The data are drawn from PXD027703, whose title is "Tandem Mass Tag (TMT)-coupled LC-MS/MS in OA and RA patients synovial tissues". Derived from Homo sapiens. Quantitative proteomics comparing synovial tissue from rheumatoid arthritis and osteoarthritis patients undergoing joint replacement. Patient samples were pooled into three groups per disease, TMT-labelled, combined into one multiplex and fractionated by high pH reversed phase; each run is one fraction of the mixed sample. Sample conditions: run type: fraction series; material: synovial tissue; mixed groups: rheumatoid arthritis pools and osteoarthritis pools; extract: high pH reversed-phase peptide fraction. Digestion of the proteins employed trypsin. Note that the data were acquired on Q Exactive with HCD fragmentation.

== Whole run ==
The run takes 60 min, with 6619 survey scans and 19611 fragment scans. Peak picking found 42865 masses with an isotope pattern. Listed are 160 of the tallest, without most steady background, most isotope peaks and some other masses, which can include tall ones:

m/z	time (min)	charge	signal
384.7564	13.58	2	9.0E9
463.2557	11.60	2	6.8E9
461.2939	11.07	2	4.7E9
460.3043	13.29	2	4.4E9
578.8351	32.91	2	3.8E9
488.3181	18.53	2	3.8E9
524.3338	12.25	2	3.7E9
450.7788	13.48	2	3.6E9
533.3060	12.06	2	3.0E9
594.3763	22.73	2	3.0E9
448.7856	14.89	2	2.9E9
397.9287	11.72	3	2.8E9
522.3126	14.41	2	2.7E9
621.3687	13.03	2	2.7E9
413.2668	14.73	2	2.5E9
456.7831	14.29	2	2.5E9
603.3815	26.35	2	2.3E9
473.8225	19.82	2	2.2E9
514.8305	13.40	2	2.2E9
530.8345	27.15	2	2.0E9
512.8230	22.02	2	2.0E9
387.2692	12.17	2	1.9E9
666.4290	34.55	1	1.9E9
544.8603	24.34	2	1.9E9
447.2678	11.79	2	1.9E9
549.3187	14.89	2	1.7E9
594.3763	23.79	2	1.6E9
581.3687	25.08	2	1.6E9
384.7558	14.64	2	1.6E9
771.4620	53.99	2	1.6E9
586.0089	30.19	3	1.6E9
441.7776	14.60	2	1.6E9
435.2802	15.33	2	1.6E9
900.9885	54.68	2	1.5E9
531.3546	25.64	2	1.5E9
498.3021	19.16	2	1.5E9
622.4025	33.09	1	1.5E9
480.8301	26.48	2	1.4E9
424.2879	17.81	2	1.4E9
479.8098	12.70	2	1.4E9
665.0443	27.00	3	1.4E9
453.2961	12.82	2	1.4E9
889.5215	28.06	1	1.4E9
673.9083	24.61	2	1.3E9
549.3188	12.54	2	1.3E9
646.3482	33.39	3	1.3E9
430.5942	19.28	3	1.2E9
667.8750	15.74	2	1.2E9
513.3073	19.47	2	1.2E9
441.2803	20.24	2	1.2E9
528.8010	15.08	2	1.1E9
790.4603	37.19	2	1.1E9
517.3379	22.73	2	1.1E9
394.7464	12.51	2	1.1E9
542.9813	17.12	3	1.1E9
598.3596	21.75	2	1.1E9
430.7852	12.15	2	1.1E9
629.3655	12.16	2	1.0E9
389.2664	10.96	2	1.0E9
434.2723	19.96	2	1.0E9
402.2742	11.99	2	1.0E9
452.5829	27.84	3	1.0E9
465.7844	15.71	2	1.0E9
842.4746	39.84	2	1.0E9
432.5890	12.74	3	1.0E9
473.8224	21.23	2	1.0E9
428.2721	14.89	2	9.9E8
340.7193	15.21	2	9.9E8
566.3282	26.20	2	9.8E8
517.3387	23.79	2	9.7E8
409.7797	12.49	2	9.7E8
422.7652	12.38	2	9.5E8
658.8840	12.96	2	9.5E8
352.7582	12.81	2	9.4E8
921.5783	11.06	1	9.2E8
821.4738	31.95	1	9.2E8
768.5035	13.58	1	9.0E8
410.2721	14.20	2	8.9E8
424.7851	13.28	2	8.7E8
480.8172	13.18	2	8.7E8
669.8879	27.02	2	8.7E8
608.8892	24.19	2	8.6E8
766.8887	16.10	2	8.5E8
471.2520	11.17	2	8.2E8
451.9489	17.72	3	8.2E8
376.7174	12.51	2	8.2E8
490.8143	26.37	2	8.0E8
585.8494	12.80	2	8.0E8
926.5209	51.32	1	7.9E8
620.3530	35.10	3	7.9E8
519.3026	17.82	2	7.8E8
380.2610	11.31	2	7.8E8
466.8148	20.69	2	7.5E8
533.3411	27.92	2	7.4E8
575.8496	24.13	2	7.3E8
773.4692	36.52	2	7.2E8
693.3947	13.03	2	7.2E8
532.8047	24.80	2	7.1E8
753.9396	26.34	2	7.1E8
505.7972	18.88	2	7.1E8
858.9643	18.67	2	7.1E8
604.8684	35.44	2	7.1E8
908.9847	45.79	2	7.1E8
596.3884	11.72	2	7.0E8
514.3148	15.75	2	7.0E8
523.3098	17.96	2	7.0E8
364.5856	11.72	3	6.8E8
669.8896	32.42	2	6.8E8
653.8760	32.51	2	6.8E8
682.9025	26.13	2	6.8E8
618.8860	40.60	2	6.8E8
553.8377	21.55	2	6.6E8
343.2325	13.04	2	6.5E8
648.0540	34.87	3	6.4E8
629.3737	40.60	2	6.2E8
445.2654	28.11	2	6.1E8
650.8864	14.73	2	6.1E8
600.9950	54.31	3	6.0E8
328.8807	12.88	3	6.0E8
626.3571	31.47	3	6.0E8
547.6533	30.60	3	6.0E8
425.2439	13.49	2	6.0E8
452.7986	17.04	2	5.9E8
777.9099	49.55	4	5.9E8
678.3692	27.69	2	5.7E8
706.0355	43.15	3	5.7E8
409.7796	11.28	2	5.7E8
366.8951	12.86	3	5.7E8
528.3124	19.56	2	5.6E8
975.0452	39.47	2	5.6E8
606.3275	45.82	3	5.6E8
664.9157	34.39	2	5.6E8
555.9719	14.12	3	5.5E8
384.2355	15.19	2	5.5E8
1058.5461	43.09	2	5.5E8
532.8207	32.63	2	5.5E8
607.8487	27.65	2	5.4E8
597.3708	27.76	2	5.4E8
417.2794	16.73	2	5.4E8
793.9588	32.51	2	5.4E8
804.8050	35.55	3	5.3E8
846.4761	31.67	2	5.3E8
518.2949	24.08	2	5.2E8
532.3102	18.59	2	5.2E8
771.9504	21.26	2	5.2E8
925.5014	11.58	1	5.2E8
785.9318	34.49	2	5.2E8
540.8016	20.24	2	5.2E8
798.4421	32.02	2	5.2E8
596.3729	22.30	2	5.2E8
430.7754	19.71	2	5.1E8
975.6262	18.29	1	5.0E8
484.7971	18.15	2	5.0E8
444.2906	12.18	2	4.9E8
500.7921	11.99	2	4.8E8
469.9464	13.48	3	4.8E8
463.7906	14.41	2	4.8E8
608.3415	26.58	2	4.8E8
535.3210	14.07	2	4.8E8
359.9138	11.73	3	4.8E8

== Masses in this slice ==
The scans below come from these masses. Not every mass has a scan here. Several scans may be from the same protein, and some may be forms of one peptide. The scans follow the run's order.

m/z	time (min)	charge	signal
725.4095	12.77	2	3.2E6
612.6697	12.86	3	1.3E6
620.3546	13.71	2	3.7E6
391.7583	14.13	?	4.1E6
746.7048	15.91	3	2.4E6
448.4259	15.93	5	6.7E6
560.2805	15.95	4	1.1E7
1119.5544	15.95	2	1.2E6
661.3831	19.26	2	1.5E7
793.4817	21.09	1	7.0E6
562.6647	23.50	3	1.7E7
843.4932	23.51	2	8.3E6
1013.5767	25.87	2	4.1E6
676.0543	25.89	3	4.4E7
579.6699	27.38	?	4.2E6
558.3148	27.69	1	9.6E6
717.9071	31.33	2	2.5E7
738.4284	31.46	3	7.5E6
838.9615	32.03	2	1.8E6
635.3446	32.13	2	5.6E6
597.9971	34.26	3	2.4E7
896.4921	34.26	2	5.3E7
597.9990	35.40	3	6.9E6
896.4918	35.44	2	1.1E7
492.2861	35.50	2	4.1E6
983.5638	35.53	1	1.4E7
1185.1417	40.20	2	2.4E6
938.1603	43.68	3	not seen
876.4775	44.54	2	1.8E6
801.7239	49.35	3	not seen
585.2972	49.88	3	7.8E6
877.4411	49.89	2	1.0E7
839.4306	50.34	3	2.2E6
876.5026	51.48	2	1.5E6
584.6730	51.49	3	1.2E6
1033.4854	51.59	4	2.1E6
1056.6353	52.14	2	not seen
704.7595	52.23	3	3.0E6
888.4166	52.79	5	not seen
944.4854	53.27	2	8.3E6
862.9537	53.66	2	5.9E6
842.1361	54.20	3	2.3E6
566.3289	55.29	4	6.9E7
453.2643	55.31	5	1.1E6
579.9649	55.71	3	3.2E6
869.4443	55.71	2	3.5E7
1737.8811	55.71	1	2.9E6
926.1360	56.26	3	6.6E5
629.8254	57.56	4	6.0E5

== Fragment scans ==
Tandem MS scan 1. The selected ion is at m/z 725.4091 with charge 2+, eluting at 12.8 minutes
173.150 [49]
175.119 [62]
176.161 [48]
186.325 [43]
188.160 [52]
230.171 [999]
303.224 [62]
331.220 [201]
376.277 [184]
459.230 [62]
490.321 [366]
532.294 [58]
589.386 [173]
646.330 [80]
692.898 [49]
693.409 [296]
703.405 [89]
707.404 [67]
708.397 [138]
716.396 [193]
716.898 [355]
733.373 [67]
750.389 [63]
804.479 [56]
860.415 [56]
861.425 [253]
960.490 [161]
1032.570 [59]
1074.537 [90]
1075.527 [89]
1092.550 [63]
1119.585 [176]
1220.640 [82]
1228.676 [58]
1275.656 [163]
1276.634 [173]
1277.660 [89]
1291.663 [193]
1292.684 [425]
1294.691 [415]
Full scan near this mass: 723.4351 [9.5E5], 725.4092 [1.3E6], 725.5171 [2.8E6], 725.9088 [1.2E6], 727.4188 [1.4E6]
Likeliest peptide: [TMT6plex]-TSNNSQVNK[TMT6plex]
Conf.: very strong
Fragment assignments:
230.171	whole tag
303.224	a1
331.220	b1
376.277	y1
490.321	y2
532.294	b3
589.386	y3
646.330	b4
716.396	parent-H2O++
716.898	parent-NH3++
733.373	b5
804.479	y5
861.425	b6
960.490	b7
1032.570	y7
1074.537	b8
1119.585	y8

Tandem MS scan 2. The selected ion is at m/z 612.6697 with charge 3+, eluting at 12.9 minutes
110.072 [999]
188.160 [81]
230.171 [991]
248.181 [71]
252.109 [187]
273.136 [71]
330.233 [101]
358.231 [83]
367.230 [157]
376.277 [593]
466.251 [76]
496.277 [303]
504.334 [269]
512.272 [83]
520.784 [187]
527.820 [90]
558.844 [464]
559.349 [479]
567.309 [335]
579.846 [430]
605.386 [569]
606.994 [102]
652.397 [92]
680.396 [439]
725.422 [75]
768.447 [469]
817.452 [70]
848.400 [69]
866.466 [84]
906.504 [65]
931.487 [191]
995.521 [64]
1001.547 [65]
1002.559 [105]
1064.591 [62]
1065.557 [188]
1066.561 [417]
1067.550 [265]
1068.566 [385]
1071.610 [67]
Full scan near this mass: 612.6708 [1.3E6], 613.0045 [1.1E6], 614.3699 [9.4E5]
Likeliest peptide: [TMT6plex]-HEALHNHYTQK[TMT6plex]
Conf.: very strong
Fragment assignments:
110.072	imm. H
230.171	whole tag
252.109	int. HN
367.230	b1
376.277	y1
466.251	b6++
496.277	b2
504.334	y2
567.309	b3
605.386	y3
606.994	parent-NH3+++
652.397	a4
680.396	b4
768.447	y4
817.452	b5
931.487	b6
1001.547	y6-H2O
1068.566	b7

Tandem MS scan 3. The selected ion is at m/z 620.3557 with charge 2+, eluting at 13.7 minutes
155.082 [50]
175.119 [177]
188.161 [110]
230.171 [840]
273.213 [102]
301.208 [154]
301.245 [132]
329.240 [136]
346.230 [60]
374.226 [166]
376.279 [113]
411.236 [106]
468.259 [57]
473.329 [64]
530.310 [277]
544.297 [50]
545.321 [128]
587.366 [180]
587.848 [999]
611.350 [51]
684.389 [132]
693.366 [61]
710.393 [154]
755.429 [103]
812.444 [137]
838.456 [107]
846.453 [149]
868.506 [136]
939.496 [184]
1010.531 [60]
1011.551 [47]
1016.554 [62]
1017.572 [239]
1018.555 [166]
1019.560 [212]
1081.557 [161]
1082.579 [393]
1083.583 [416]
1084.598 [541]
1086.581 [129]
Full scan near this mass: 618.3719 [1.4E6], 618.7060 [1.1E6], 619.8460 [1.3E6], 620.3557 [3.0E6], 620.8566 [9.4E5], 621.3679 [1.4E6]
Likeliest peptide: [TMT6plex]-ATGAPGAGPGVR
Conf.: very strong
Fragment assignments:
175.119	y1
230.171	whole tag
273.213	a1
301.208	b1
411.236	y4-NH3
468.259	y5-NH3
530.310	b4
611.350	parent-H2O++
684.389	b6
693.366	y8-NH3
710.393	y8
755.429	b7
812.444	b8
838.456	y10
939.496	y11

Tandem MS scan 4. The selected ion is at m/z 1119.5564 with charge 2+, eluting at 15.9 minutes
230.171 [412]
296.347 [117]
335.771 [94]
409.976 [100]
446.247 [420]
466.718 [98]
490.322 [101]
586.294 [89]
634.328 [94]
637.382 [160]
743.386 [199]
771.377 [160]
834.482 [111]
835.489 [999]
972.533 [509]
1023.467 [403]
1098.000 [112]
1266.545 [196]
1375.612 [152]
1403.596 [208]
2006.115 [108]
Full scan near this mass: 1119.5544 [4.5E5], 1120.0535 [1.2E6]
Likeliest peptide: [TMT6plex]-TDTSHHDQDHPTFNK[TMT6plex]
Conf.: very strong
Fragment assignments:
230.171	whole tag
446.247	b2
490.322	y2
634.328	b4
637.382	y3
743.386	a5
771.377	b5
835.489	y5
972.533	y6
1023.467	b7
1266.545	b9
1375.612	a10
1403.596	b10

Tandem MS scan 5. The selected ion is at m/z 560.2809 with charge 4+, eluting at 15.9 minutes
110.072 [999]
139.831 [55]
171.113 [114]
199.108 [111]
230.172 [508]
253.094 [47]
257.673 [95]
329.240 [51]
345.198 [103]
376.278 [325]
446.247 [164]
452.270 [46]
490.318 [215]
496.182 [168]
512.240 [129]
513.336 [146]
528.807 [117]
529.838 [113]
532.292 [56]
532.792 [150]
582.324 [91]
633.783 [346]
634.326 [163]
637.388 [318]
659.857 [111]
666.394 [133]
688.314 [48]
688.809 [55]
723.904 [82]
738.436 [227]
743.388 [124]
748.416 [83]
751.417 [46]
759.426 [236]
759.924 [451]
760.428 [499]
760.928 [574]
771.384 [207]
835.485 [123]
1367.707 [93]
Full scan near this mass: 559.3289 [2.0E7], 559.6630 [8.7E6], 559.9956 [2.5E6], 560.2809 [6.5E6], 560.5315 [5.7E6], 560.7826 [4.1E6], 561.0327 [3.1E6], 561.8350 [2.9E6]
The same neutral mass as scan 4, at another charge and at about the same time. The peaks in common include scan 4's b2, b4, b5, y2, y3 and y5.
Likeliest peptide: [TMT6plex]-TDTSHHDQDHPTFNK[TMT6plex]
Conf.: very strong
Fragment assignments:
110.072	imm. H
171.113	int. PT-CO
199.108	int. PT
230.172	whole tag
253.094	int. HD
376.278	y1
446.247	b2
490.318	y2
496.182	int. HDQD
512.240	b7++
633.783	b9++
634.326	b4
637.388	y3
738.436	y4
743.388	a5
771.384	b5
835.485	y5

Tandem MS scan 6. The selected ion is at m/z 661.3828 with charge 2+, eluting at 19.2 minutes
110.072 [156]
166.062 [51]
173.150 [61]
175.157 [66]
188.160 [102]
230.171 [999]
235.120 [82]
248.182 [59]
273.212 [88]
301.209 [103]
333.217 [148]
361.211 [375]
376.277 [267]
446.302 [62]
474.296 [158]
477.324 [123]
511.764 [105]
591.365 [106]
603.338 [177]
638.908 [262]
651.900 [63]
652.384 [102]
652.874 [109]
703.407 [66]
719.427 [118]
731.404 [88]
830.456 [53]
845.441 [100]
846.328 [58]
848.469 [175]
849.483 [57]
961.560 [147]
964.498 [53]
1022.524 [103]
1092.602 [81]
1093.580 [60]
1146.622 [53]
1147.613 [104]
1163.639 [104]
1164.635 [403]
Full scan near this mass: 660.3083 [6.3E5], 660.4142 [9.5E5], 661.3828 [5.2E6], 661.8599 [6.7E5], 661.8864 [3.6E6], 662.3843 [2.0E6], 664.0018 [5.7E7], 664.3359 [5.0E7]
Likeliest peptide: [TMT6plex]-MIEQNTK[TMT6plex]
Conf.: very strong
Fragment assignments:
230.171	whole tag
333.217	a1
361.211	b1
376.277	y1
446.302	a2
474.296	b2
477.324	y2
591.365	y3
603.338	b3
652.384	parent-H2O++
652.874	parent-NH3++
703.407	a4
719.427	y4
731.404	b4
830.456	y5-H2O
845.441	b5
848.469	y5
961.560	y6

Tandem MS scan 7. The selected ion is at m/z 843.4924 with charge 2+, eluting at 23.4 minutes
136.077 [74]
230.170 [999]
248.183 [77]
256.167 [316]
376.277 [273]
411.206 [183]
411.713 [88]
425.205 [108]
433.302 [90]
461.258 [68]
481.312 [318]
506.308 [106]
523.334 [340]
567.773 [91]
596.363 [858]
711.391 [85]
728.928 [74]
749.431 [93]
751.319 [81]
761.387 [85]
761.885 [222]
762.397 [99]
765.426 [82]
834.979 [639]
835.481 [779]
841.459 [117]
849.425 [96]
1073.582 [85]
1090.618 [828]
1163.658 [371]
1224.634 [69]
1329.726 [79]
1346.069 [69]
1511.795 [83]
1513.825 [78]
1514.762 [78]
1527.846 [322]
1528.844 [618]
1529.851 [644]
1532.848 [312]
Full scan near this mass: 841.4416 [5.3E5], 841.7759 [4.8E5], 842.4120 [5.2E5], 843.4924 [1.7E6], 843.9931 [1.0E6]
Likeliest peptide: [TMT6plex]-HRPELIDYGK[TMT6plex]
Conf.: very strong
Fragment assignments:
136.077	imm. Y
230.170	whole tag
376.277	y1
433.302	y2
506.308	b2-NH3
523.334	b2
596.363	y3
711.391	y4
749.431	b4
834.979	parent-NH3++
835.481	parent-NH3++ M+1
1090.618	b7
1163.658	y8

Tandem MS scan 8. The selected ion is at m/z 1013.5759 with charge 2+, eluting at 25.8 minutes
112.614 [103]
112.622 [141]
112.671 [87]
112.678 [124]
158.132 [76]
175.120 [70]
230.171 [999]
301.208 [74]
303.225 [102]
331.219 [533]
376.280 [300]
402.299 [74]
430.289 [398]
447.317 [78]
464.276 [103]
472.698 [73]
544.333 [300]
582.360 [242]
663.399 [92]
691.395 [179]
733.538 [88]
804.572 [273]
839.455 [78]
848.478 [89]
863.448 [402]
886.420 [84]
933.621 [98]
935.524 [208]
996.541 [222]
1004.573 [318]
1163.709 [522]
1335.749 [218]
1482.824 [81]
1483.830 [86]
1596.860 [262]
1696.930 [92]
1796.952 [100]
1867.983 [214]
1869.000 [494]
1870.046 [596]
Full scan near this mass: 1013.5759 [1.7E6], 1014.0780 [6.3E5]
Likeliest peptide: [TMT6plex]-TVNFGDTEEAK[TMT6plex]K[TMT6plex]
Conf.: very strong
Fragment assignments:
230.171	whole tag
303.225	a1
331.219	b1
376.280	y1
402.299	a2
430.289	b2
544.333	b3
582.360	y6++
691.395	b4
733.538	y2
804.572	y3
839.455	y11-H2O++
848.478	y11++
863.448	b6
933.621	y4
1004.573	parent-H2O++
1163.709	y6
1335.749	y8
1482.824	y9
1483.830	y9 M+1
1596.860	y10

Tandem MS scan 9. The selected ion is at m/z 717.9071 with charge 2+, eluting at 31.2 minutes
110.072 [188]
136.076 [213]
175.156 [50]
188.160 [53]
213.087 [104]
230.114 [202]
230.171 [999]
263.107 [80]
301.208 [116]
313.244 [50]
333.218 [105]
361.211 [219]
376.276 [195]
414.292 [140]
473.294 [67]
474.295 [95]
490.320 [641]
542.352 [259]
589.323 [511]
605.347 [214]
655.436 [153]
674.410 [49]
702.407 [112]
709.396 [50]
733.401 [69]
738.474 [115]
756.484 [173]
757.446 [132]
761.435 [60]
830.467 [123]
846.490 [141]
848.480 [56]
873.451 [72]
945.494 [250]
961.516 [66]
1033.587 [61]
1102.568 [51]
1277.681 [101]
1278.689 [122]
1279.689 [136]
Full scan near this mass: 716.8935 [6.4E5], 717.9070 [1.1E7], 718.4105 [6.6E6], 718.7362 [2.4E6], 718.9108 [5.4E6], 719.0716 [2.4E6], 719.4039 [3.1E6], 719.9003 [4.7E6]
Likeliest peptide: [TMT6plex]-MLDLQN[Deamidated]NK[TMT6plex]
Conf.: very strong
Fragment assignments:
230.171	whole tag
333.218	a1
361.211	b1
376.276	y1
473.294	y2-NH3
474.295	b2
490.320	y2
589.323	b3
605.347	y3
674.410	a4
702.407	b4
709.396	parent-NH3++
733.401	y4
830.467	b5
846.490	y5
945.494	b6
961.516	y6

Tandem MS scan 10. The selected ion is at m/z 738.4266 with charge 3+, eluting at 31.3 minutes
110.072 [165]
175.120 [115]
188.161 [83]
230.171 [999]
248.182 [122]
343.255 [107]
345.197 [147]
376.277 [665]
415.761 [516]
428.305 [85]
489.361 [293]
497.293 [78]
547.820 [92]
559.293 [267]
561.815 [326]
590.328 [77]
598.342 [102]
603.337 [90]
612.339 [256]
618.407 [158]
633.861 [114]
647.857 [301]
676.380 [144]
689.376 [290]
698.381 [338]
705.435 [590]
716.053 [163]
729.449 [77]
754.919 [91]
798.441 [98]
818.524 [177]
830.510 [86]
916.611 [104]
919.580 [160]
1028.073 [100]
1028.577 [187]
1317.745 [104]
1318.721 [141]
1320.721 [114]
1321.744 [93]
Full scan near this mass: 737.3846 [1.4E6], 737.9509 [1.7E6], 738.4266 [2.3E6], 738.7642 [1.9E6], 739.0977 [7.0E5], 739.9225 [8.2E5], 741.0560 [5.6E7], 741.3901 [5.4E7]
Likeliest peptide: [TMT6plex]-QK[TMT6plex]DYETATLSEIK[TMT6plex]
Conf.: very strong
Fragment assignments:
230.171	whole tag
376.277	y1
415.761	b3++
489.361	y2
497.293	b4++
561.815	b5++
603.337	b6-H2O++
612.339	b6++
618.407	y3
647.857	b7++
689.376	b8-H2O++
698.381	b8++
705.435	y4
754.919	b9++
798.441	b10++
818.524	y5
830.510	b3

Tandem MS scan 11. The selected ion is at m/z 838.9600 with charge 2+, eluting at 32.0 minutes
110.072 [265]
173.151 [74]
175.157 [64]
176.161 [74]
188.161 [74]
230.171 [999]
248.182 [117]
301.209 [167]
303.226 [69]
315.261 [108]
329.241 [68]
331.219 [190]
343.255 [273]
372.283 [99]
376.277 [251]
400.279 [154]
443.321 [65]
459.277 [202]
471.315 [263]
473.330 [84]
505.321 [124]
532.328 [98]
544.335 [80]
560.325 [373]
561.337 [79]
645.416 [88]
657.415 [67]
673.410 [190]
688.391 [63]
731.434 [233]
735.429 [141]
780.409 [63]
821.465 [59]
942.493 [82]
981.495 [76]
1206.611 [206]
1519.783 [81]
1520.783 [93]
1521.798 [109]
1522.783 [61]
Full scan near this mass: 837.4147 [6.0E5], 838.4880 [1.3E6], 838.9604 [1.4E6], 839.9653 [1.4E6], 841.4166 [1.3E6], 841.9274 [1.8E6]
Likeliest peptide: [TMT6plex]-IQPQMDMVEK[TMT6plex]
Conf.: very strong
Fragment assignments:
230.171	whole tag
315.261	a1
343.255	b1
376.277	y1
443.321	a2
471.315	b2
505.321	y2
735.429	y4
942.493	b6
981.495	y6
1206.611	y8

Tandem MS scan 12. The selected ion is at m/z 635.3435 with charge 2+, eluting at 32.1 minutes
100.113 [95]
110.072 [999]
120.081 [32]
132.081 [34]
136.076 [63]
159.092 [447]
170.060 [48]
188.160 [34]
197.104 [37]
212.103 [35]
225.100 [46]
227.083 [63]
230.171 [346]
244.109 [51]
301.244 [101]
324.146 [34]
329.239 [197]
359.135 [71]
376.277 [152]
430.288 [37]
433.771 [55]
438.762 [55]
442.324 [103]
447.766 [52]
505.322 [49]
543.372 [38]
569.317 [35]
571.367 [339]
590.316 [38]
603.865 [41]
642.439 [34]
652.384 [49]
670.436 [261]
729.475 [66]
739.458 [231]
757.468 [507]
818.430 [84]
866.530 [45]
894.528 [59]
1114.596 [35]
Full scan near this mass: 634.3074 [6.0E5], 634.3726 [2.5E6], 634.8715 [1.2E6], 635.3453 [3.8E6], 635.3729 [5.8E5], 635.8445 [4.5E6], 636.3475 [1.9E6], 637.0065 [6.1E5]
Likeliest peptide: [TMT6plex]-VIEVSHWGN
Conf.: very strong
Fragment assignments:
110.072	imm. H
159.092	imm. W
197.104	int. SH-CO
225.100	int. SH
230.171	whole tag
244.109	int. WG
301.244	a1
324.146	int. HW
329.239	b1
359.135	y3-NH3
438.762	b6-H2O++
442.324	b2
447.766	b6++
543.372	a3
569.317	b8++
571.367	b3
642.439	a4
670.436	b4
729.475	a5
739.458	b5-H2O
757.468	b5
866.530	a6
894.528	b6

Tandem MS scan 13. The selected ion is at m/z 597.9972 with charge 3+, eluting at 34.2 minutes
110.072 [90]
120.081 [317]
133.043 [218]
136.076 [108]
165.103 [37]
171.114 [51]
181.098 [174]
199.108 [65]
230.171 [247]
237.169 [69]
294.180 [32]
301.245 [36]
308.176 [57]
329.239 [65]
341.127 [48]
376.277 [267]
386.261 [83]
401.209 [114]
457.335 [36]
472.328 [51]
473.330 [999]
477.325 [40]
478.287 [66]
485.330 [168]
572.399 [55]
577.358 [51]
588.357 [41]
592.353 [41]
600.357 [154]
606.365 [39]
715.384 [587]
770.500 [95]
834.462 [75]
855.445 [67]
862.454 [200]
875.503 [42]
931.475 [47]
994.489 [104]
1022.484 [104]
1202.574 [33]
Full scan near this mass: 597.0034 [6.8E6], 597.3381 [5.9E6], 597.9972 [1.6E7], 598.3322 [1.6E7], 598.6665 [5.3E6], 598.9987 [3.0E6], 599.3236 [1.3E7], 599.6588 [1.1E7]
Likeliest peptide: [TMT6plex]-VGVN[Deamidated]DFC[Carbamidomethyl]PTVPK[TMT6plex]
Conf.: very strong
Fragment assignments:
120.081	imm. F
133.043	imm. C(cam)
171.114	int. PT-CO
181.098	int. PT-H2O
199.108	int. PT
230.171	whole tag
237.169	y2++
301.245	a1
329.239	b1
376.277	y1
386.261	b2
457.335	a3
473.330	y2
485.330	b3
572.399	y3
600.357	b4
715.384	b5
770.500	y5
834.462	a6
862.454	b6
994.489	a7
1022.484	b7
1202.574	b9-H2O

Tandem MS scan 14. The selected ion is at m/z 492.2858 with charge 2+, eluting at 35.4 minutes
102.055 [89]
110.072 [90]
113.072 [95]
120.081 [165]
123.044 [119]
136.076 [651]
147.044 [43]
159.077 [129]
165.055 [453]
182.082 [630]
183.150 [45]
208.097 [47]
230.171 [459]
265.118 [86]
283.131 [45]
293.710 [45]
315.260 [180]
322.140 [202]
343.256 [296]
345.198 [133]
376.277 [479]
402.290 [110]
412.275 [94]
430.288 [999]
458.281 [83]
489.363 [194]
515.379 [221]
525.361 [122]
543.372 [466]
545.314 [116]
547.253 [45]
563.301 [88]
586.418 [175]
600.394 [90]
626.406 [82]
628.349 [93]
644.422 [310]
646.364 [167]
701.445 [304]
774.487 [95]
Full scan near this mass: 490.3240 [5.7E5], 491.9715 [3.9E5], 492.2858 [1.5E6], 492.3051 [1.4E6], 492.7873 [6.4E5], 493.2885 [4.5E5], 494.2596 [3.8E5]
Likeliest peptide: [TMT6plex]-LSITGTY
Conf.: very strong
Fragment assignments:
136.076	imm. Y
159.077	int. TG
182.082	y1
230.171	whole tag
265.118	y2-H2O
283.131	y2
315.260	a1
322.140	y3-H2O
343.256	b1
402.290	a2
412.275	b2-H2O
430.288	b2
515.379	a3
525.361	b3-H2O
543.372	b3
626.406	b4-H2O
644.422	b4
701.445	b5

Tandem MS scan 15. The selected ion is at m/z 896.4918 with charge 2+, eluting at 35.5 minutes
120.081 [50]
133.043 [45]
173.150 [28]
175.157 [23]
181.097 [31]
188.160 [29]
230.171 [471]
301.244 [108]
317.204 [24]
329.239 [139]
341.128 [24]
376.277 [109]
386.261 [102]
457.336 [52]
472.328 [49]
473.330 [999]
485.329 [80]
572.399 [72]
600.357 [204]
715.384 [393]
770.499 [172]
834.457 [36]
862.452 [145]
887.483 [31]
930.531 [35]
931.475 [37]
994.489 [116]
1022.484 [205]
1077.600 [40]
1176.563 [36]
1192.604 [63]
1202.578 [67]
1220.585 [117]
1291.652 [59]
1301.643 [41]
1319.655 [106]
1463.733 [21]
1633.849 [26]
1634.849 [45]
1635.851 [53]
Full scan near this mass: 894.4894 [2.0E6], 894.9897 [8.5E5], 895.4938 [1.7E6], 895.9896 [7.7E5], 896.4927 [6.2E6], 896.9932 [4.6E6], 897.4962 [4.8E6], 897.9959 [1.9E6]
Same neutral mass as scan 13, at another charge. The peaks in common include scan 13's b4, b5, b6, b7, y1, y2, y3 and y5.
Likeliest peptide: [TMT6plex]-VGVN[Deamidated]DFC[Carbamidomethyl]PTVPK[TMT6plex]
Conf.: very strong
Fragment assignments:
120.081	imm. F
133.043	imm. C(cam)
230.171	whole tag
301.244	a1
329.239	b1
376.277	y1
386.261	b2
457.336	a3
473.330	y2
485.329	b3
572.399	y3
600.357	b4
715.384	b5
770.499	y5
834.457	a6
862.452	b6
887.483	parent-H2O++
930.531	y6
994.489	a7
1022.484	b7
1077.600	y7
1202.578	b9-H2O
1220.585	b9
1291.652	a10
1301.643	b10-H2O
1319.655	b10
1463.733	y11

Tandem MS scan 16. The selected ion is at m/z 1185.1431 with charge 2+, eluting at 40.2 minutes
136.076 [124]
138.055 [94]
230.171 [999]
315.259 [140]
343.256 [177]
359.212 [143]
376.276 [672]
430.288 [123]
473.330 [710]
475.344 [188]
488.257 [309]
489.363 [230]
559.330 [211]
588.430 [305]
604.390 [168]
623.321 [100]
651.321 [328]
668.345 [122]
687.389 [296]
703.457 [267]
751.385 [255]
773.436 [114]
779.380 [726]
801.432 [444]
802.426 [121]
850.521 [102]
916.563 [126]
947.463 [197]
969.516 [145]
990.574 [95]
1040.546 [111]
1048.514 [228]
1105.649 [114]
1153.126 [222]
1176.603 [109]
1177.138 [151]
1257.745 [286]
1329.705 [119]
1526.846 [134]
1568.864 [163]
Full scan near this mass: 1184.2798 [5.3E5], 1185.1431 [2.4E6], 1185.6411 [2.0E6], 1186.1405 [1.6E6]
Likeliest peptide: [TMT6plex]-LSEQNPAASYYNVDVLK[TMT6plex]
Conf.: very strong
Fragment assignments:
136.076	imm. Y
230.171	whole tag
315.259	a1
343.256	b1
376.276	y1
430.288	b2
489.363	y2
559.330	b3
588.430	y3
687.389	b4
703.457	y4
773.436	a5
801.432	b5
916.563	y6
969.516	b7
1568.864	y12

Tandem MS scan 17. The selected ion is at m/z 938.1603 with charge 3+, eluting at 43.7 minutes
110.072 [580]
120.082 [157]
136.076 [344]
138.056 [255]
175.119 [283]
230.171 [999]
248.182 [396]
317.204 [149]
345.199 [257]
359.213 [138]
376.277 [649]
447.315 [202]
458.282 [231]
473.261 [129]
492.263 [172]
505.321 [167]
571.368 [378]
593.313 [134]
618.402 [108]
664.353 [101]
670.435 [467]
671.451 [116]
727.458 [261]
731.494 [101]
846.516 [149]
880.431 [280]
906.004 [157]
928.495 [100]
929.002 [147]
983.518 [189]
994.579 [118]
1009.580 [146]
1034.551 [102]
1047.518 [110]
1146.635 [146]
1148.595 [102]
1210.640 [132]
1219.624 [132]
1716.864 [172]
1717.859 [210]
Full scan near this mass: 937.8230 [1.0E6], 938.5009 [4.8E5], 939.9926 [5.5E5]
Likeliest peptide: [TMT6plex]-VAM[Oxidation]SHFEPNEYIHYDLLEK[TMT6plex] at M+3
Conf.: strong
Fragment assignments:
110.072	imm. H
120.082	imm. F
136.076	imm. Y
230.171	whole tag
376.277	y1
505.321	y2
618.402	y3
731.494	y4
846.516	y5
983.518	b7-CH4SO
1009.580	y6
1047.518	b7
1146.635	y7

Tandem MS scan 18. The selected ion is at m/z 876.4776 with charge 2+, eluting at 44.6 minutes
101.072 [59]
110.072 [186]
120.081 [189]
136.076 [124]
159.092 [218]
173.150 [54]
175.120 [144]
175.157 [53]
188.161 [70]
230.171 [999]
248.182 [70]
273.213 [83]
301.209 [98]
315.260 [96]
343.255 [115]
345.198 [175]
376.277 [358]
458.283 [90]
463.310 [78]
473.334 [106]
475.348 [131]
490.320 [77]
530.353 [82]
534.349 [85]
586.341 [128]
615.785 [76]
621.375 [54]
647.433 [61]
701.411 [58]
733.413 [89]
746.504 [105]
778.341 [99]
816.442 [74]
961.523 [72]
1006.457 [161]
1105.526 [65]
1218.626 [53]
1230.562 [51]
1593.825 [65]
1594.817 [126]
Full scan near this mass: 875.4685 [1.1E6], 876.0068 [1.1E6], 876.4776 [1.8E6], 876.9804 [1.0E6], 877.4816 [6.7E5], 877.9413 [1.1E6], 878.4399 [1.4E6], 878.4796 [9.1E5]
Likeliest peptide: [TMT6plex]-IC[Carbamidomethyl]C[Carbamidomethyl]DLDVLASK[TMT6plex]
Conf.: very strong
Fragment assignments:
230.171	whole tag
315.260	a1
343.255	b1
376.277	y1
463.310	y2
534.349	y3
647.433	y4
746.504	y5
778.341	b4
1006.457	b6
1105.526	b7
1218.626	b8

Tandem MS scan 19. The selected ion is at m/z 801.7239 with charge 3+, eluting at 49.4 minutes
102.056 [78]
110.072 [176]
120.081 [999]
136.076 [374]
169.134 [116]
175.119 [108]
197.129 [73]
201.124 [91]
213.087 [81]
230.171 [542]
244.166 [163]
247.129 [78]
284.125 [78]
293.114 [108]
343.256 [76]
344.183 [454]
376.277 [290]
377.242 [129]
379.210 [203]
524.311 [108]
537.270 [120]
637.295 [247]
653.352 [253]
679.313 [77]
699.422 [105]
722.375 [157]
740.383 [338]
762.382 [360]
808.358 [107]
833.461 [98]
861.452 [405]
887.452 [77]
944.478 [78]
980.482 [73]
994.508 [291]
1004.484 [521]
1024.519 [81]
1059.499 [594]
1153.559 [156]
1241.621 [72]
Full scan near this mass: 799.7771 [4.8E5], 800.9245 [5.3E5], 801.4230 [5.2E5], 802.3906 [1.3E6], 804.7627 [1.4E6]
Likeliest peptide: [TMT6plex]-FC[Carbamidomethyl]PAGVYEFVPVEQGDGFR
Conf.: strong
Fragment assignments:
102.056	imm. E
120.081	imm. F
136.076	imm. Y
169.134	int. VP-CO
175.119	y1
197.129	int. VP
230.171	whole tag
293.114	int. YE
377.242	b1
379.210	y3
537.270	b2
679.313	y6
762.382	b5
808.358	y7
833.461	a6
861.452	b6
1004.484	y9
1024.519	b7
1153.559	b8

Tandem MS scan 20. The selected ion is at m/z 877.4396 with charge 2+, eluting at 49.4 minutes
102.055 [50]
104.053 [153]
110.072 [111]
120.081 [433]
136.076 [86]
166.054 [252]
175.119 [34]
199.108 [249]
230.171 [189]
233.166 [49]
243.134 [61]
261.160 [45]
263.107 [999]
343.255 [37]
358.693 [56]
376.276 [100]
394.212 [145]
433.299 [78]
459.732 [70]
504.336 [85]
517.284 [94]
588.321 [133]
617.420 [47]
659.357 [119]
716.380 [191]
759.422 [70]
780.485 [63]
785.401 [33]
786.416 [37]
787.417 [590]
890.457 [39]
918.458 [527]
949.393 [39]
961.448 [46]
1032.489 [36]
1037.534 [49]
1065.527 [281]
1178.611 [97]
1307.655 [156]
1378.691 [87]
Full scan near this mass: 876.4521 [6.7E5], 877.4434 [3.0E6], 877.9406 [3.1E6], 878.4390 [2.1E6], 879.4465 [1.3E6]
Likeliest peptide: [TMT6plex]-GTEAAGAMFLEAIPM[Oxidation]
Conf.: strong
Next best: [TMT6plex]-GTEAAGAMFLEAIP[Oxidation]M, very weak
Too few site-determining ions to place the modification firmly.
Fragment assignments under the best match:
102.055	imm. E
104.053	imm. M
120.081	imm. F
166.054	y1
199.108	y2-CH4SO
230.171	whole tag
233.166	int. FL-CO
243.134	int. LE
261.160	int. FL
263.107	y2
517.284	b3
588.321	b4
659.357	b5
716.380	b6
759.422	a7
787.417	b7
890.457	a8
918.458	b8
1037.534	a9
1065.527	b9
1178.611	b10
1307.655	b11
1378.691	b12

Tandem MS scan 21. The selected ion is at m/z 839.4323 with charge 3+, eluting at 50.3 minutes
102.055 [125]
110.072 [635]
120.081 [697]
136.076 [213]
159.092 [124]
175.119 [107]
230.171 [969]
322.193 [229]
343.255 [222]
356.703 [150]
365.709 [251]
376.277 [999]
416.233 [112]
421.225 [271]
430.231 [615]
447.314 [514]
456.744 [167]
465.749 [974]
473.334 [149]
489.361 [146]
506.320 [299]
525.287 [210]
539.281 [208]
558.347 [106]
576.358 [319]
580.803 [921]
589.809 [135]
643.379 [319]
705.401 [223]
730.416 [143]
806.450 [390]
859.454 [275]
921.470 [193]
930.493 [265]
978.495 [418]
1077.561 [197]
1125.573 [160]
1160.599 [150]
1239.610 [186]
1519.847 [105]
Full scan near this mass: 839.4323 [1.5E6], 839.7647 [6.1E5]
Likeliest peptide: [TMT6plex]-LYHSEAFTVNFGDTEEAK[TMT6plex]
Conf.: very strong
Fragment assignments:
102.055	imm. E
110.072	imm. H
120.081	imm. F
136.076	imm. Y
230.171	whole tag
322.193	b3++
343.255	b1
356.703	b4-H2O++
365.709	b4++
376.277	y1
421.225	b5-H2O++
430.231	b5++
447.314	y2
456.744	b6-H2O++
465.749	b6++
506.320	b2
539.281	b7++
558.347	y3-H2O
576.358	y3
580.803	b8-H2O++
589.809	b8++
643.379	b3
705.401	y4
730.416	b4
806.450	y5
859.454	b5
921.470	y6
930.493	b6
978.495	y7
1077.561	b7
1125.573	y8
1160.599	b8-H2O
1239.610	y9

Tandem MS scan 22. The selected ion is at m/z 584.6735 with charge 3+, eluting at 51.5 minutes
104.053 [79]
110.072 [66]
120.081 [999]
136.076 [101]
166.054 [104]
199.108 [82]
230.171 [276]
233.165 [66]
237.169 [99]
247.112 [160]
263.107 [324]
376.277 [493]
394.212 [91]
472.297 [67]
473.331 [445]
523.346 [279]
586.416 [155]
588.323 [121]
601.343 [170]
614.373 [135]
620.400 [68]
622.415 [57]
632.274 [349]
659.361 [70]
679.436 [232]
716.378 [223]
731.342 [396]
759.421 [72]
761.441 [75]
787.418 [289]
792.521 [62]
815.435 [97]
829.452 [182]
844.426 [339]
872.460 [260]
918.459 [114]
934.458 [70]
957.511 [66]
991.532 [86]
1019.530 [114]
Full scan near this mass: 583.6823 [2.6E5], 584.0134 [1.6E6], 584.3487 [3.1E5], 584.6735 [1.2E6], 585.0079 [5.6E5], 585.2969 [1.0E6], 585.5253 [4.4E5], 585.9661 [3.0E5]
Likeliest peptide: [TMT6plex]-EIEVDGFLFPK[TMT6plex]
Conf.: very strong
Fragment assignments:
120.081	imm. F
230.171	whole tag
237.169	y2++
376.277	y1
472.297	b2
473.331	y2
601.343	b3
620.400	y3
815.435	b5
872.460	b6
991.532	a7
1019.530	b7

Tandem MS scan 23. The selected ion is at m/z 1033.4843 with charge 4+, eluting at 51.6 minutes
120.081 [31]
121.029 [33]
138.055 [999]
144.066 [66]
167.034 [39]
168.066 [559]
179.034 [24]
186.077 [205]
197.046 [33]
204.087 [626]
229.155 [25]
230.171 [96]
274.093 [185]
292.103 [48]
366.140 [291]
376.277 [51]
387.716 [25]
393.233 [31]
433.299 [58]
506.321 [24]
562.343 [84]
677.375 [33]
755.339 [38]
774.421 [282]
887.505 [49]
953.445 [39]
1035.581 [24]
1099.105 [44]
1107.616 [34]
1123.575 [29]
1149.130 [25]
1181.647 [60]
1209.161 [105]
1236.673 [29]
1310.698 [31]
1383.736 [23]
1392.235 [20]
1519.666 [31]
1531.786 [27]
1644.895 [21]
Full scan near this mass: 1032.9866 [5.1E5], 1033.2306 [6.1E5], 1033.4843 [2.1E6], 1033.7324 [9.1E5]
Likeliest peptide: [TMT6plex]-YLGNATAIFFLPDEGK[TMT6plex] plus an N-glycan near 1915 Da; its composition is open, taking the precursor as the M+2 isotope peak
Conf.: strong
Fragment assignments:
120.081	imm. F
138.055	ox HexNAc fragment
144.066	ox HexNAc fragment
168.066	ox HexNAc-2H2O
186.077	ox HexNAc-H2O
204.087	ox HexNAc
230.171	whole tag
366.140	ox HexHexNAc
376.277	y1
387.716	y5++
393.233	b1
433.299	y2
506.321	b2
562.343	y3
677.375	b4
774.421	y5
887.505	y6
1107.616	Y0++
1181.647	y8
1209.161	Y1++
1310.698	b10-NH3
1383.736	Y2+Fuc++

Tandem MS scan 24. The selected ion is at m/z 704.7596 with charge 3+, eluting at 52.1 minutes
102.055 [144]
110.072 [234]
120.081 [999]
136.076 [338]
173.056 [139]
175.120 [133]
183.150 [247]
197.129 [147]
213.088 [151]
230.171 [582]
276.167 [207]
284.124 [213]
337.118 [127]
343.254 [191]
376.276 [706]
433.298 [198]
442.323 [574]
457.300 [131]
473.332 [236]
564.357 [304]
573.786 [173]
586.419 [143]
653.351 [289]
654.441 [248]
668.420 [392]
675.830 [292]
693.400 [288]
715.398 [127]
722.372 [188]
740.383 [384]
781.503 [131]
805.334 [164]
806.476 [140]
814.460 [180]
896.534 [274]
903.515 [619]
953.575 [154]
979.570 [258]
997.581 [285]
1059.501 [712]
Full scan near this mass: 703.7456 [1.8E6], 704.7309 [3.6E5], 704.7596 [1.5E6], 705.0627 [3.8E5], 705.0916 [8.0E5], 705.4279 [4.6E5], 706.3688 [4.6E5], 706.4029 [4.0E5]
Likeliest peptide: [TMT6plex]-LVPELDTIVPLESTK[TMT6plex]
Conf.: very strong
Fragment assignments:
102.055	imm. E
230.171	whole tag
343.254	b1
376.276	y1
442.323	b2
564.357	y3
668.420	b4
693.400	y4
781.503	b5
806.476	y5
896.534	b6
979.570	b7-H2O
997.581	b7

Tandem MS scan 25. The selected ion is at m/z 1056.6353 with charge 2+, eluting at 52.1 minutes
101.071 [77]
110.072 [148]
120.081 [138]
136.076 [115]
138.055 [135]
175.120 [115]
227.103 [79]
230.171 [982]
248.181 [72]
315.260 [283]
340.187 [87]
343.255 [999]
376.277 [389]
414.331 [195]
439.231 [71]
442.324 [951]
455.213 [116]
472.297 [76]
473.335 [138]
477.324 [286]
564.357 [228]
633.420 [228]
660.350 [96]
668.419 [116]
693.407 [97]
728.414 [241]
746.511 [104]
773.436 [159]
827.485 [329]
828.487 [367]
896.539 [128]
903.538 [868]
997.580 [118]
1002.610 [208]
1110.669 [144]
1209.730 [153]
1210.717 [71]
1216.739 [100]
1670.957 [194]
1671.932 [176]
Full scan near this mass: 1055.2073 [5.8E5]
The same neutral mass as scan 24, in a different charge state and at about the same time. Recurring here: scan 24's b1, b2, b4, b6, b7, y1, y3 and y4.
Likeliest peptide: [TMT6plex]-LVPELDTIVPLESTK[TMT6plex]
Conf.: very strong
Fragment assignments:
227.103	int. PE
230.171	whole tag
315.260	a1
340.187	int. PEL
343.255	b1
376.277	y1
414.331	a2
442.324	b2
455.213	int. PELD
477.324	y2
564.357	y3
668.419	b4
693.407	y4
896.539	b6
903.538	y6
997.580	b7
1002.610	y7
1110.669	b8
1209.730	b9
1216.739	y9
1670.957	y13

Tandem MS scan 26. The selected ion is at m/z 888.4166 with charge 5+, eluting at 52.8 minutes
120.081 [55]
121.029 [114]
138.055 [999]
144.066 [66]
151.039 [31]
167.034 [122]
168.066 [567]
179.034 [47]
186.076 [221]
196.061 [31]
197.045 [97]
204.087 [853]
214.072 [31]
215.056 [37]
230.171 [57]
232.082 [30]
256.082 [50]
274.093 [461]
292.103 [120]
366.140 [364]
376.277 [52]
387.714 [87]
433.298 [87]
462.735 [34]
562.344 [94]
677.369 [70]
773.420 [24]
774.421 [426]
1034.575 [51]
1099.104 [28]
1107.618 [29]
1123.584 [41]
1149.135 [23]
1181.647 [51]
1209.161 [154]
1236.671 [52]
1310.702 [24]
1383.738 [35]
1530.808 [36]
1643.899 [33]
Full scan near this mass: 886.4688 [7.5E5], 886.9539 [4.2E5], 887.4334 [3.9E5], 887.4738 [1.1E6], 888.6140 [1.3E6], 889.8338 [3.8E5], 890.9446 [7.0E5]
Likeliest peptide: [TMT6plex]-YLGNATAIFFLPDEGK[TMT6plex] with an N-glycan of about 2223 Da, composition not settled, taking the precursor as the M+1 isotope peak
Conf.: strong
Fragment assignments:
120.081	imm. F
138.055	ox HexNAc fragment
144.066	ox HexNAc fragment
168.066	ox HexNAc-2H2O
186.076	ox HexNAc-H2O
204.087	ox HexNAc
230.171	whole tag
366.140	ox HexHexNAc
376.277	y1
387.714	y5++
433.298	y2
562.344	y3
774.421	y5
1034.575	y7
1107.618	Y0++
1181.647	y8
1209.161	Y1++
1310.702	b10-NH3
1383.738	Y2+Fuc++

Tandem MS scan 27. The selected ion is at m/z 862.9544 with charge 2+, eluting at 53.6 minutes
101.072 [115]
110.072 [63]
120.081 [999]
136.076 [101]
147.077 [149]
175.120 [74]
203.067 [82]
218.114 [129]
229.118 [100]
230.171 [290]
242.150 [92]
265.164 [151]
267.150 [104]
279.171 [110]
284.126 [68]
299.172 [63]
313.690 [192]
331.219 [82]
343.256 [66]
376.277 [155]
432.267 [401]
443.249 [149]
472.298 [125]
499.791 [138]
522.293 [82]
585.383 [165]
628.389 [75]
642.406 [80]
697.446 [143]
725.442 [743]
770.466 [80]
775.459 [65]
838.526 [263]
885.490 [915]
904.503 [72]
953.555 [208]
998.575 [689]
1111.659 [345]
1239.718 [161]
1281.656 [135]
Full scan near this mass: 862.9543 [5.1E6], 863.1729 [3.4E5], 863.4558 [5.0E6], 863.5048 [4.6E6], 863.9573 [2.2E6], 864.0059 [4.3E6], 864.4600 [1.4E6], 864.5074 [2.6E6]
Likeliest peptide: [TMT6plex]-TTPPVLDSDGSFFL
Conf.: strong
Fragment assignments:
120.081	imm. F
230.171	whole tag
279.171	y2
331.219	b1
432.267	b2
522.293	int. PPVLD
697.446	a5
725.442	b5
838.526	b6
953.555	b7
1281.656	b11-H2O

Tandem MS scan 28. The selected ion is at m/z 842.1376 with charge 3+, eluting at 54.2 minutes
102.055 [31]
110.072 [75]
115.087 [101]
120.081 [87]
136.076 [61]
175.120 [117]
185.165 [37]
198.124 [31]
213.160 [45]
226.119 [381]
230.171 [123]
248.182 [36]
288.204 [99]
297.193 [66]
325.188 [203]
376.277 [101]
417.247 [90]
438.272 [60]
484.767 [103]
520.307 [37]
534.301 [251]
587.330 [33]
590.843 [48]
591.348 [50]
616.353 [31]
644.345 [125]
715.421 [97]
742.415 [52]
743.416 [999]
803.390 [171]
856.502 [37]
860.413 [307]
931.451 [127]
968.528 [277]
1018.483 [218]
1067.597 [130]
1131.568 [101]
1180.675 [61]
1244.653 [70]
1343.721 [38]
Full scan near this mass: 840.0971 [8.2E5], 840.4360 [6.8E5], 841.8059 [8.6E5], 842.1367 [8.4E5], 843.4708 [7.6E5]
Likeliest peptide: not identified

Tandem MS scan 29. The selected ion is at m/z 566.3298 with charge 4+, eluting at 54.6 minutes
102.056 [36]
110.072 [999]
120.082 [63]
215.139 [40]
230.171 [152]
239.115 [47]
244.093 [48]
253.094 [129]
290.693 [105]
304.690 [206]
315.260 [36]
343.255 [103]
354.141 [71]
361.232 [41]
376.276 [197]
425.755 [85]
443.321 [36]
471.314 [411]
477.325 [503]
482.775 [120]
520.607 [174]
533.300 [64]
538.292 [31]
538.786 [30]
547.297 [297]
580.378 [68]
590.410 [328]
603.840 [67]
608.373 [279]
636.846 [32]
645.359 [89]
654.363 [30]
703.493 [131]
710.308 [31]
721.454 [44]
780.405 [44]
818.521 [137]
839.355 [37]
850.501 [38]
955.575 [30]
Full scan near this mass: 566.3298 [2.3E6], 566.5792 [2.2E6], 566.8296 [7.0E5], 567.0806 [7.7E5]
Likeliest peptide: [TMT6plex]-LQHLENELTHDIITK[TMT6plex]
Conf.: very strong
Fragment assignments:
102.056	imm. E
110.072	imm. H
215.139	int. LT
230.171	whole tag
239.115	int. TH
244.093	int. EN
253.094	int. HD
304.690	b3++
315.260	a1
343.255	b1
354.141	int. THD
361.232	b4++
376.276	y1
425.755	b5++
443.321	a2
471.314	b2
477.325	y2
482.775	b6++
520.607	b11+++
538.292	b7-H2O++
538.786	b7-NH3++
547.297	b7++
580.378	a3
590.410	y3
603.840	b8++
608.373	b3
645.359	b9-H2O++
654.363	b9++
703.493	y4
721.454	b4
780.405	b11++
818.521	y5
850.501	b5
955.575	y6

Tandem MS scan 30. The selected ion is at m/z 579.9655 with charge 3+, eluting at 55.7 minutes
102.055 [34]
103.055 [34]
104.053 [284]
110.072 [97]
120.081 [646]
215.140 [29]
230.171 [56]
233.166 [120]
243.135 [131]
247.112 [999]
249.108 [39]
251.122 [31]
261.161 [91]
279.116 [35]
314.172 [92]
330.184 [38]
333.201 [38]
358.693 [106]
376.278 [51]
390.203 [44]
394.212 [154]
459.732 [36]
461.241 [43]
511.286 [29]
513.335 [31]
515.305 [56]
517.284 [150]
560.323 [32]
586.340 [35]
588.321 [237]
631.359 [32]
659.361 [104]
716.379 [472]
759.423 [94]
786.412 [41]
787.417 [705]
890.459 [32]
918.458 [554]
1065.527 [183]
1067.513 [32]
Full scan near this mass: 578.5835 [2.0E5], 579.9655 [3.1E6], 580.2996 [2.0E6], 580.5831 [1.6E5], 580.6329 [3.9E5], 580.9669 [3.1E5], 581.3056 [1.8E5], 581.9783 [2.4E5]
Compared with scan 20, the neutral mass is about 15.99 Da lighter. The peaks in common include scan 20's b3, b4, b5, b6, b7, b8 and b9. Moved by the same mass: that scan's y2 to 247.112.
Likeliest peptide: [TMT6plex]-GTEAAGAMFLEAIPM
Conf.: very strong
Fragment assignments:
102.055	imm. E
104.053	imm. M
120.081	imm. F
215.140	int. LE-CO
230.171	whole tag
233.166	int. FL-CO
243.135	int. LE
247.112	y2
251.122	int. MF-CO
261.161	int. FL
279.116	int. MF
314.172	int. LEA
390.203	int. FLE
461.241	int. FLEA
517.284	b3
560.323	a4
588.321	b4
631.359	a5
659.361	b5
716.379	b6
759.423	a7
787.417	b7
890.459	a8
918.458	b8
1065.527	b9

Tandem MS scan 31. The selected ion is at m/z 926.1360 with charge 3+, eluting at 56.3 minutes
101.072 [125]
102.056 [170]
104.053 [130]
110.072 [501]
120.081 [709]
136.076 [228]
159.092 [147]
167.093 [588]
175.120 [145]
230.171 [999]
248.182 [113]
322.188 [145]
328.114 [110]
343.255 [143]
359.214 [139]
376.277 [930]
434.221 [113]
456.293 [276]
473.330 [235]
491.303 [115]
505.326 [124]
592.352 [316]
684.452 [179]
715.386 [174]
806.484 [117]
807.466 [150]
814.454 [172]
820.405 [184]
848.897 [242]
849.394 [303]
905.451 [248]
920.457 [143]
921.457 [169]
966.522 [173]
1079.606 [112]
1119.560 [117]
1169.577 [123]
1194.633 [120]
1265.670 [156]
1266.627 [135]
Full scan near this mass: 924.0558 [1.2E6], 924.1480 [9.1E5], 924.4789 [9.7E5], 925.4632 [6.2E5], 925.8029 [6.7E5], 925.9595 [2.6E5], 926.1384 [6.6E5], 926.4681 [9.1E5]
Likeliest peptide: [TMT6plex]-ALADDVVGSVLDC[Carbamidomethyl]FSFQ[Deamidated]ETDK[TMT6plex] at M+1
Conf.: weak
Next best: [TMT6plex]-ALADDVVGSVLDC[Carbamidomethyl]FSFQETDK[TMT6plex] at M+2, very weak
The 1 Da shift has two readings: isotope or deamidation.
Fragment assignments under the best match:
102.056	imm. E
120.081	imm. F
230.171	whole tag
376.277	y1
491.303	y2
592.352	y3
715.386	b5
814.454	b6

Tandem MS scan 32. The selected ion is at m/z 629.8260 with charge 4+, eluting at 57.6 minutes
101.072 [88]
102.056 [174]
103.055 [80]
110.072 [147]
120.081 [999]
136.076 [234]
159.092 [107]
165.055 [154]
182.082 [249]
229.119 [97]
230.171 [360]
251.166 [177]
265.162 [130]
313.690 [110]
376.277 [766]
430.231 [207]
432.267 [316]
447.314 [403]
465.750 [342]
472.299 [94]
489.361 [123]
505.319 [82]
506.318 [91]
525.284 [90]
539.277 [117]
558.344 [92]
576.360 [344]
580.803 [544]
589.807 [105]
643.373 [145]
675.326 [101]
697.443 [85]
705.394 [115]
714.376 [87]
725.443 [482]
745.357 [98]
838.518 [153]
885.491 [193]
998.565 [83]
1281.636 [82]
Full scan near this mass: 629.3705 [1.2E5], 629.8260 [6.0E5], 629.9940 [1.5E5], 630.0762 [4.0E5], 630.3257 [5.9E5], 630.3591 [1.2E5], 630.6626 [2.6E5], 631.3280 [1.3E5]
The same neutral mass as scan 21, at another charge, but 7 min later. Recurring here: that scan's b5++, b6++, b7++, b8++, y1, y2, y3 and y4.
Likeliest peptide: [TMT6plex]-LYHSEAFTVNFGDTEEAK[TMT6plex]
Conf.: very strong
Fragment assignments:
102.056	imm. E
110.072	imm. H
120.081	imm. F
136.076	imm. Y
230.171	whole tag
376.277	y1
430.231	b5++
447.314	y2
465.750	b6++
506.318	b2
539.277	b7++
558.344	y3-H2O
576.360	y3
580.803	b8-H2O++
589.807	b8++
643.373	b3
705.394	y4

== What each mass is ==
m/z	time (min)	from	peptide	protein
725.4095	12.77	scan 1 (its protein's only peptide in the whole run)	[TMT6plex]-TSNNSQVNK[TMT6plex]	SERINC1 (rests on one peptide)
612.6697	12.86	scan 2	[TMT6plex]-HEALHNHYTQK[TMT6plex]	IGHG4 (or a close relative)
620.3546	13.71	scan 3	[TMT6plex]-ATGAPGAGPGVR	CYP27A1
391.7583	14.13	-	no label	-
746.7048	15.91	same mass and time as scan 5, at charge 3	[TMT6plex]-TDTSHHDQDHPTFNK[TMT6plex]	SERPINA1
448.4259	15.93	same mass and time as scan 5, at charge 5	[TMT6plex]-TDTSHHDQDHPTFNK[TMT6plex]	SERPINA1
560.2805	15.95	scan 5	[TMT6plex]-TDTSHHDQDHPTFNK[TMT6plex]	SERPINA1
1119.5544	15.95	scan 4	[TMT6plex]-TDTSHHDQDHPTFNK[TMT6plex]	SERPINA1
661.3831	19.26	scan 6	[TMT6plex]-MIEQNTK[TMT6plex]	SERPINA1
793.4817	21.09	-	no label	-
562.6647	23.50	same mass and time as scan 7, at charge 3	[TMT6plex]-HRPELIDYGK[TMT6plex]	ACTN1
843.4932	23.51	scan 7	[TMT6plex]-HRPELIDYGK[TMT6plex]	ACTN1
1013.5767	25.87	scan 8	[TMT6plex]-TVNFGDTEEAK[TMT6plex]K[TMT6plex]	SERPINA1
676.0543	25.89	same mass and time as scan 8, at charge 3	[TMT6plex]-TVNFGDTEEAK[TMT6plex]K[TMT6plex]	SERPINA1
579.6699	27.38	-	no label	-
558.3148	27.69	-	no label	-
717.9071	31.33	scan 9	[TMT6plex]-MLDLQN[Deamidated]NK[TMT6plex]	ASPN
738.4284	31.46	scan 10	[TMT6plex]-QK[TMT6plex]DYETATLSEIK[TMT6plex]	ACTN1
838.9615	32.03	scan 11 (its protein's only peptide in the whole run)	[TMT6plex]-IQPQMDMVEK[TMT6plex]	FN3KRP (rests on one peptide)
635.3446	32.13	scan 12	[TMT6plex]-VIEVSHWGN	RPN1
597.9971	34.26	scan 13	[TMT6plex]-VGVN[Deamidated]DFC[Carbamidomethyl]PTVPK[TMT6plex]	ASPN
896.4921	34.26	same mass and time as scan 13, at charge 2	[TMT6plex]-VGVN[Deamidated]DFC[Carbamidomethyl]PTVPK[TMT6plex]	ASPN
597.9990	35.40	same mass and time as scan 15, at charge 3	[TMT6plex]-VGVN[Deamidated]DFC[Carbamidomethyl]PTVPK[TMT6plex]	ASPN
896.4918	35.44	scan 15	[TMT6plex]-VGVN[Deamidated]DFC[Carbamidomethyl]PTVPK[TMT6plex]	ASPN
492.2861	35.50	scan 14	[TMT6plex]-LSITGTY	SERPINA1
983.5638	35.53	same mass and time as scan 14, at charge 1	[TMT6plex]-LSITGTY	SERPINA1
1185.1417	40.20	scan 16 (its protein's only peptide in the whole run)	[TMT6plex]-LSEQNPAASYYNVDVLK[TMT6plex]	FCHO2 (rests on one peptide)
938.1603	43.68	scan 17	[TMT6plex]-VAM[Oxidation]SHFEPNEYIHYDLLEK[TMT6plex] at M+3	ACO2
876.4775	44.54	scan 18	[TMT6plex]-IC[Carbamidomethyl]C[Carbamidomethyl]DLDVLASK[TMT6plex]	PCCB
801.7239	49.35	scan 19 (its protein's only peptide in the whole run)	[TMT6plex]-FC[Carbamidomethyl]PAGVYEFVPVEQGDGFR	ETFDH (rests on one peptide)
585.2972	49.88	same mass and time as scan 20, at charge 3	[TMT6plex]-GTEAAGAMFLEAIPM[Oxidation] (site uncertain)	SERPINA1
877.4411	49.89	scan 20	[TMT6plex]-GTEAAGAMFLEAIPM[Oxidation] (site uncertain)	SERPINA1
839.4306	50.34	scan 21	[TMT6plex]-LYHSEAFTVNFGDTEEAK[TMT6plex]	SERPINA1
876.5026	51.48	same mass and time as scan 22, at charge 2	[TMT6plex]-EIEVDGFLFPK[TMT6plex]	CYP27A1
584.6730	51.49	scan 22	[TMT6plex]-EIEVDGFLFPK[TMT6plex]	CYP27A1
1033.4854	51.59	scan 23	[TMT6plex]-YLGNATAIFFLPDEGK[TMT6plex], glycosylated (about 1915 Da of glycan, composition uncertain), taking the precursor as the M+2 isotope peak	SERPINA1
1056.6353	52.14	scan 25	[TMT6plex]-LVPELDTIVPLESTK[TMT6plex]	PCCB
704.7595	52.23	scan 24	[TMT6plex]-LVPELDTIVPLESTK[TMT6plex]	PCCB
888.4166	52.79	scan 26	[TMT6plex]-YLGNATAIFFLPDEGK[TMT6plex] carrying about 2223 Da of N-glycan of unsettled composition, taking the precursor as the M+1 isotope peak	SERPINA1
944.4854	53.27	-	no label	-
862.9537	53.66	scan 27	[TMT6plex]-TTPPVLDSDGSFFL	IGHG4 (or a close relative)
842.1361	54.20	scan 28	no label	-
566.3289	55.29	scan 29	[TMT6plex]-LQHLENELTHDIITK[TMT6plex]	SERPINA1
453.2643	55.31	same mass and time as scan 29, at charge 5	[TMT6plex]-LQHLENELTHDIITK[TMT6plex]	SERPINA1
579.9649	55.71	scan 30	[TMT6plex]-GTEAAGAMFLEAIPM	SERPINA1
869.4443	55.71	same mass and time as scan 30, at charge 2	[TMT6plex]-GTEAAGAMFLEAIPM	SERPINA1
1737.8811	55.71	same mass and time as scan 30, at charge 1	[TMT6plex]-GTEAAGAMFLEAIPM	SERPINA1
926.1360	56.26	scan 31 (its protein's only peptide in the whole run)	[TMT6plex]-ALADDVVGSVLDC[Carbamidomethyl]FSFQ[Deamidated]ETDK[TMT6plex] at M+1 (only a guess)	TBCD, if the peptide is right (rests on one peptide)
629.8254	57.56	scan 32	[TMT6plex]-LYHSEAFTVNFGDTEEAK[TMT6plex]	SERPINA1

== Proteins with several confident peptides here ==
- Scans 2 and 27: 2 peptides of Immunoglobulin heavy constant gamma 4 (IGHG4, P01861). These scans cover residues 273-286 and 309-319 of its 396 residues. Each could also come from a close relative.
- Scans 3 and 22: 2 peptides of Sterol 26-hydroxylase, mitochondrial (CYP27A1, Q02318). These scans cover residues 40-51 and 410-420 of its 531 residues.
- Scans 4, 5, 6, 8, 14, 20, 21, 23, 26, 29, 30 and 32: 8 peptides of Alpha-1-antitrypsin (SERPINA1, P01009). These scans cover residues 35-49, 161-179, 268-298, 315-321, 368-382 and 398-404 of its 418 residues.
- Scans 7 and 10: 2 peptides of Alpha-actinin-1 (ACTN1, P12814). These scans cover residues 186-195 and 419-431 of its 892 residues.
- Scans 9, 13 and 15: 2 peptides of Asporin (ASPN, Q9BXN1). These scans cover residues 106-113 and 327-338 of its 380 residues.
- Scans 18, 24 and 25: 2 peptides of Propionyl-CoA carboxylase beta chain, mitochondrial (PCCB, P05166). These scans cover residues 298-312 and 515-525 of its 539 residues.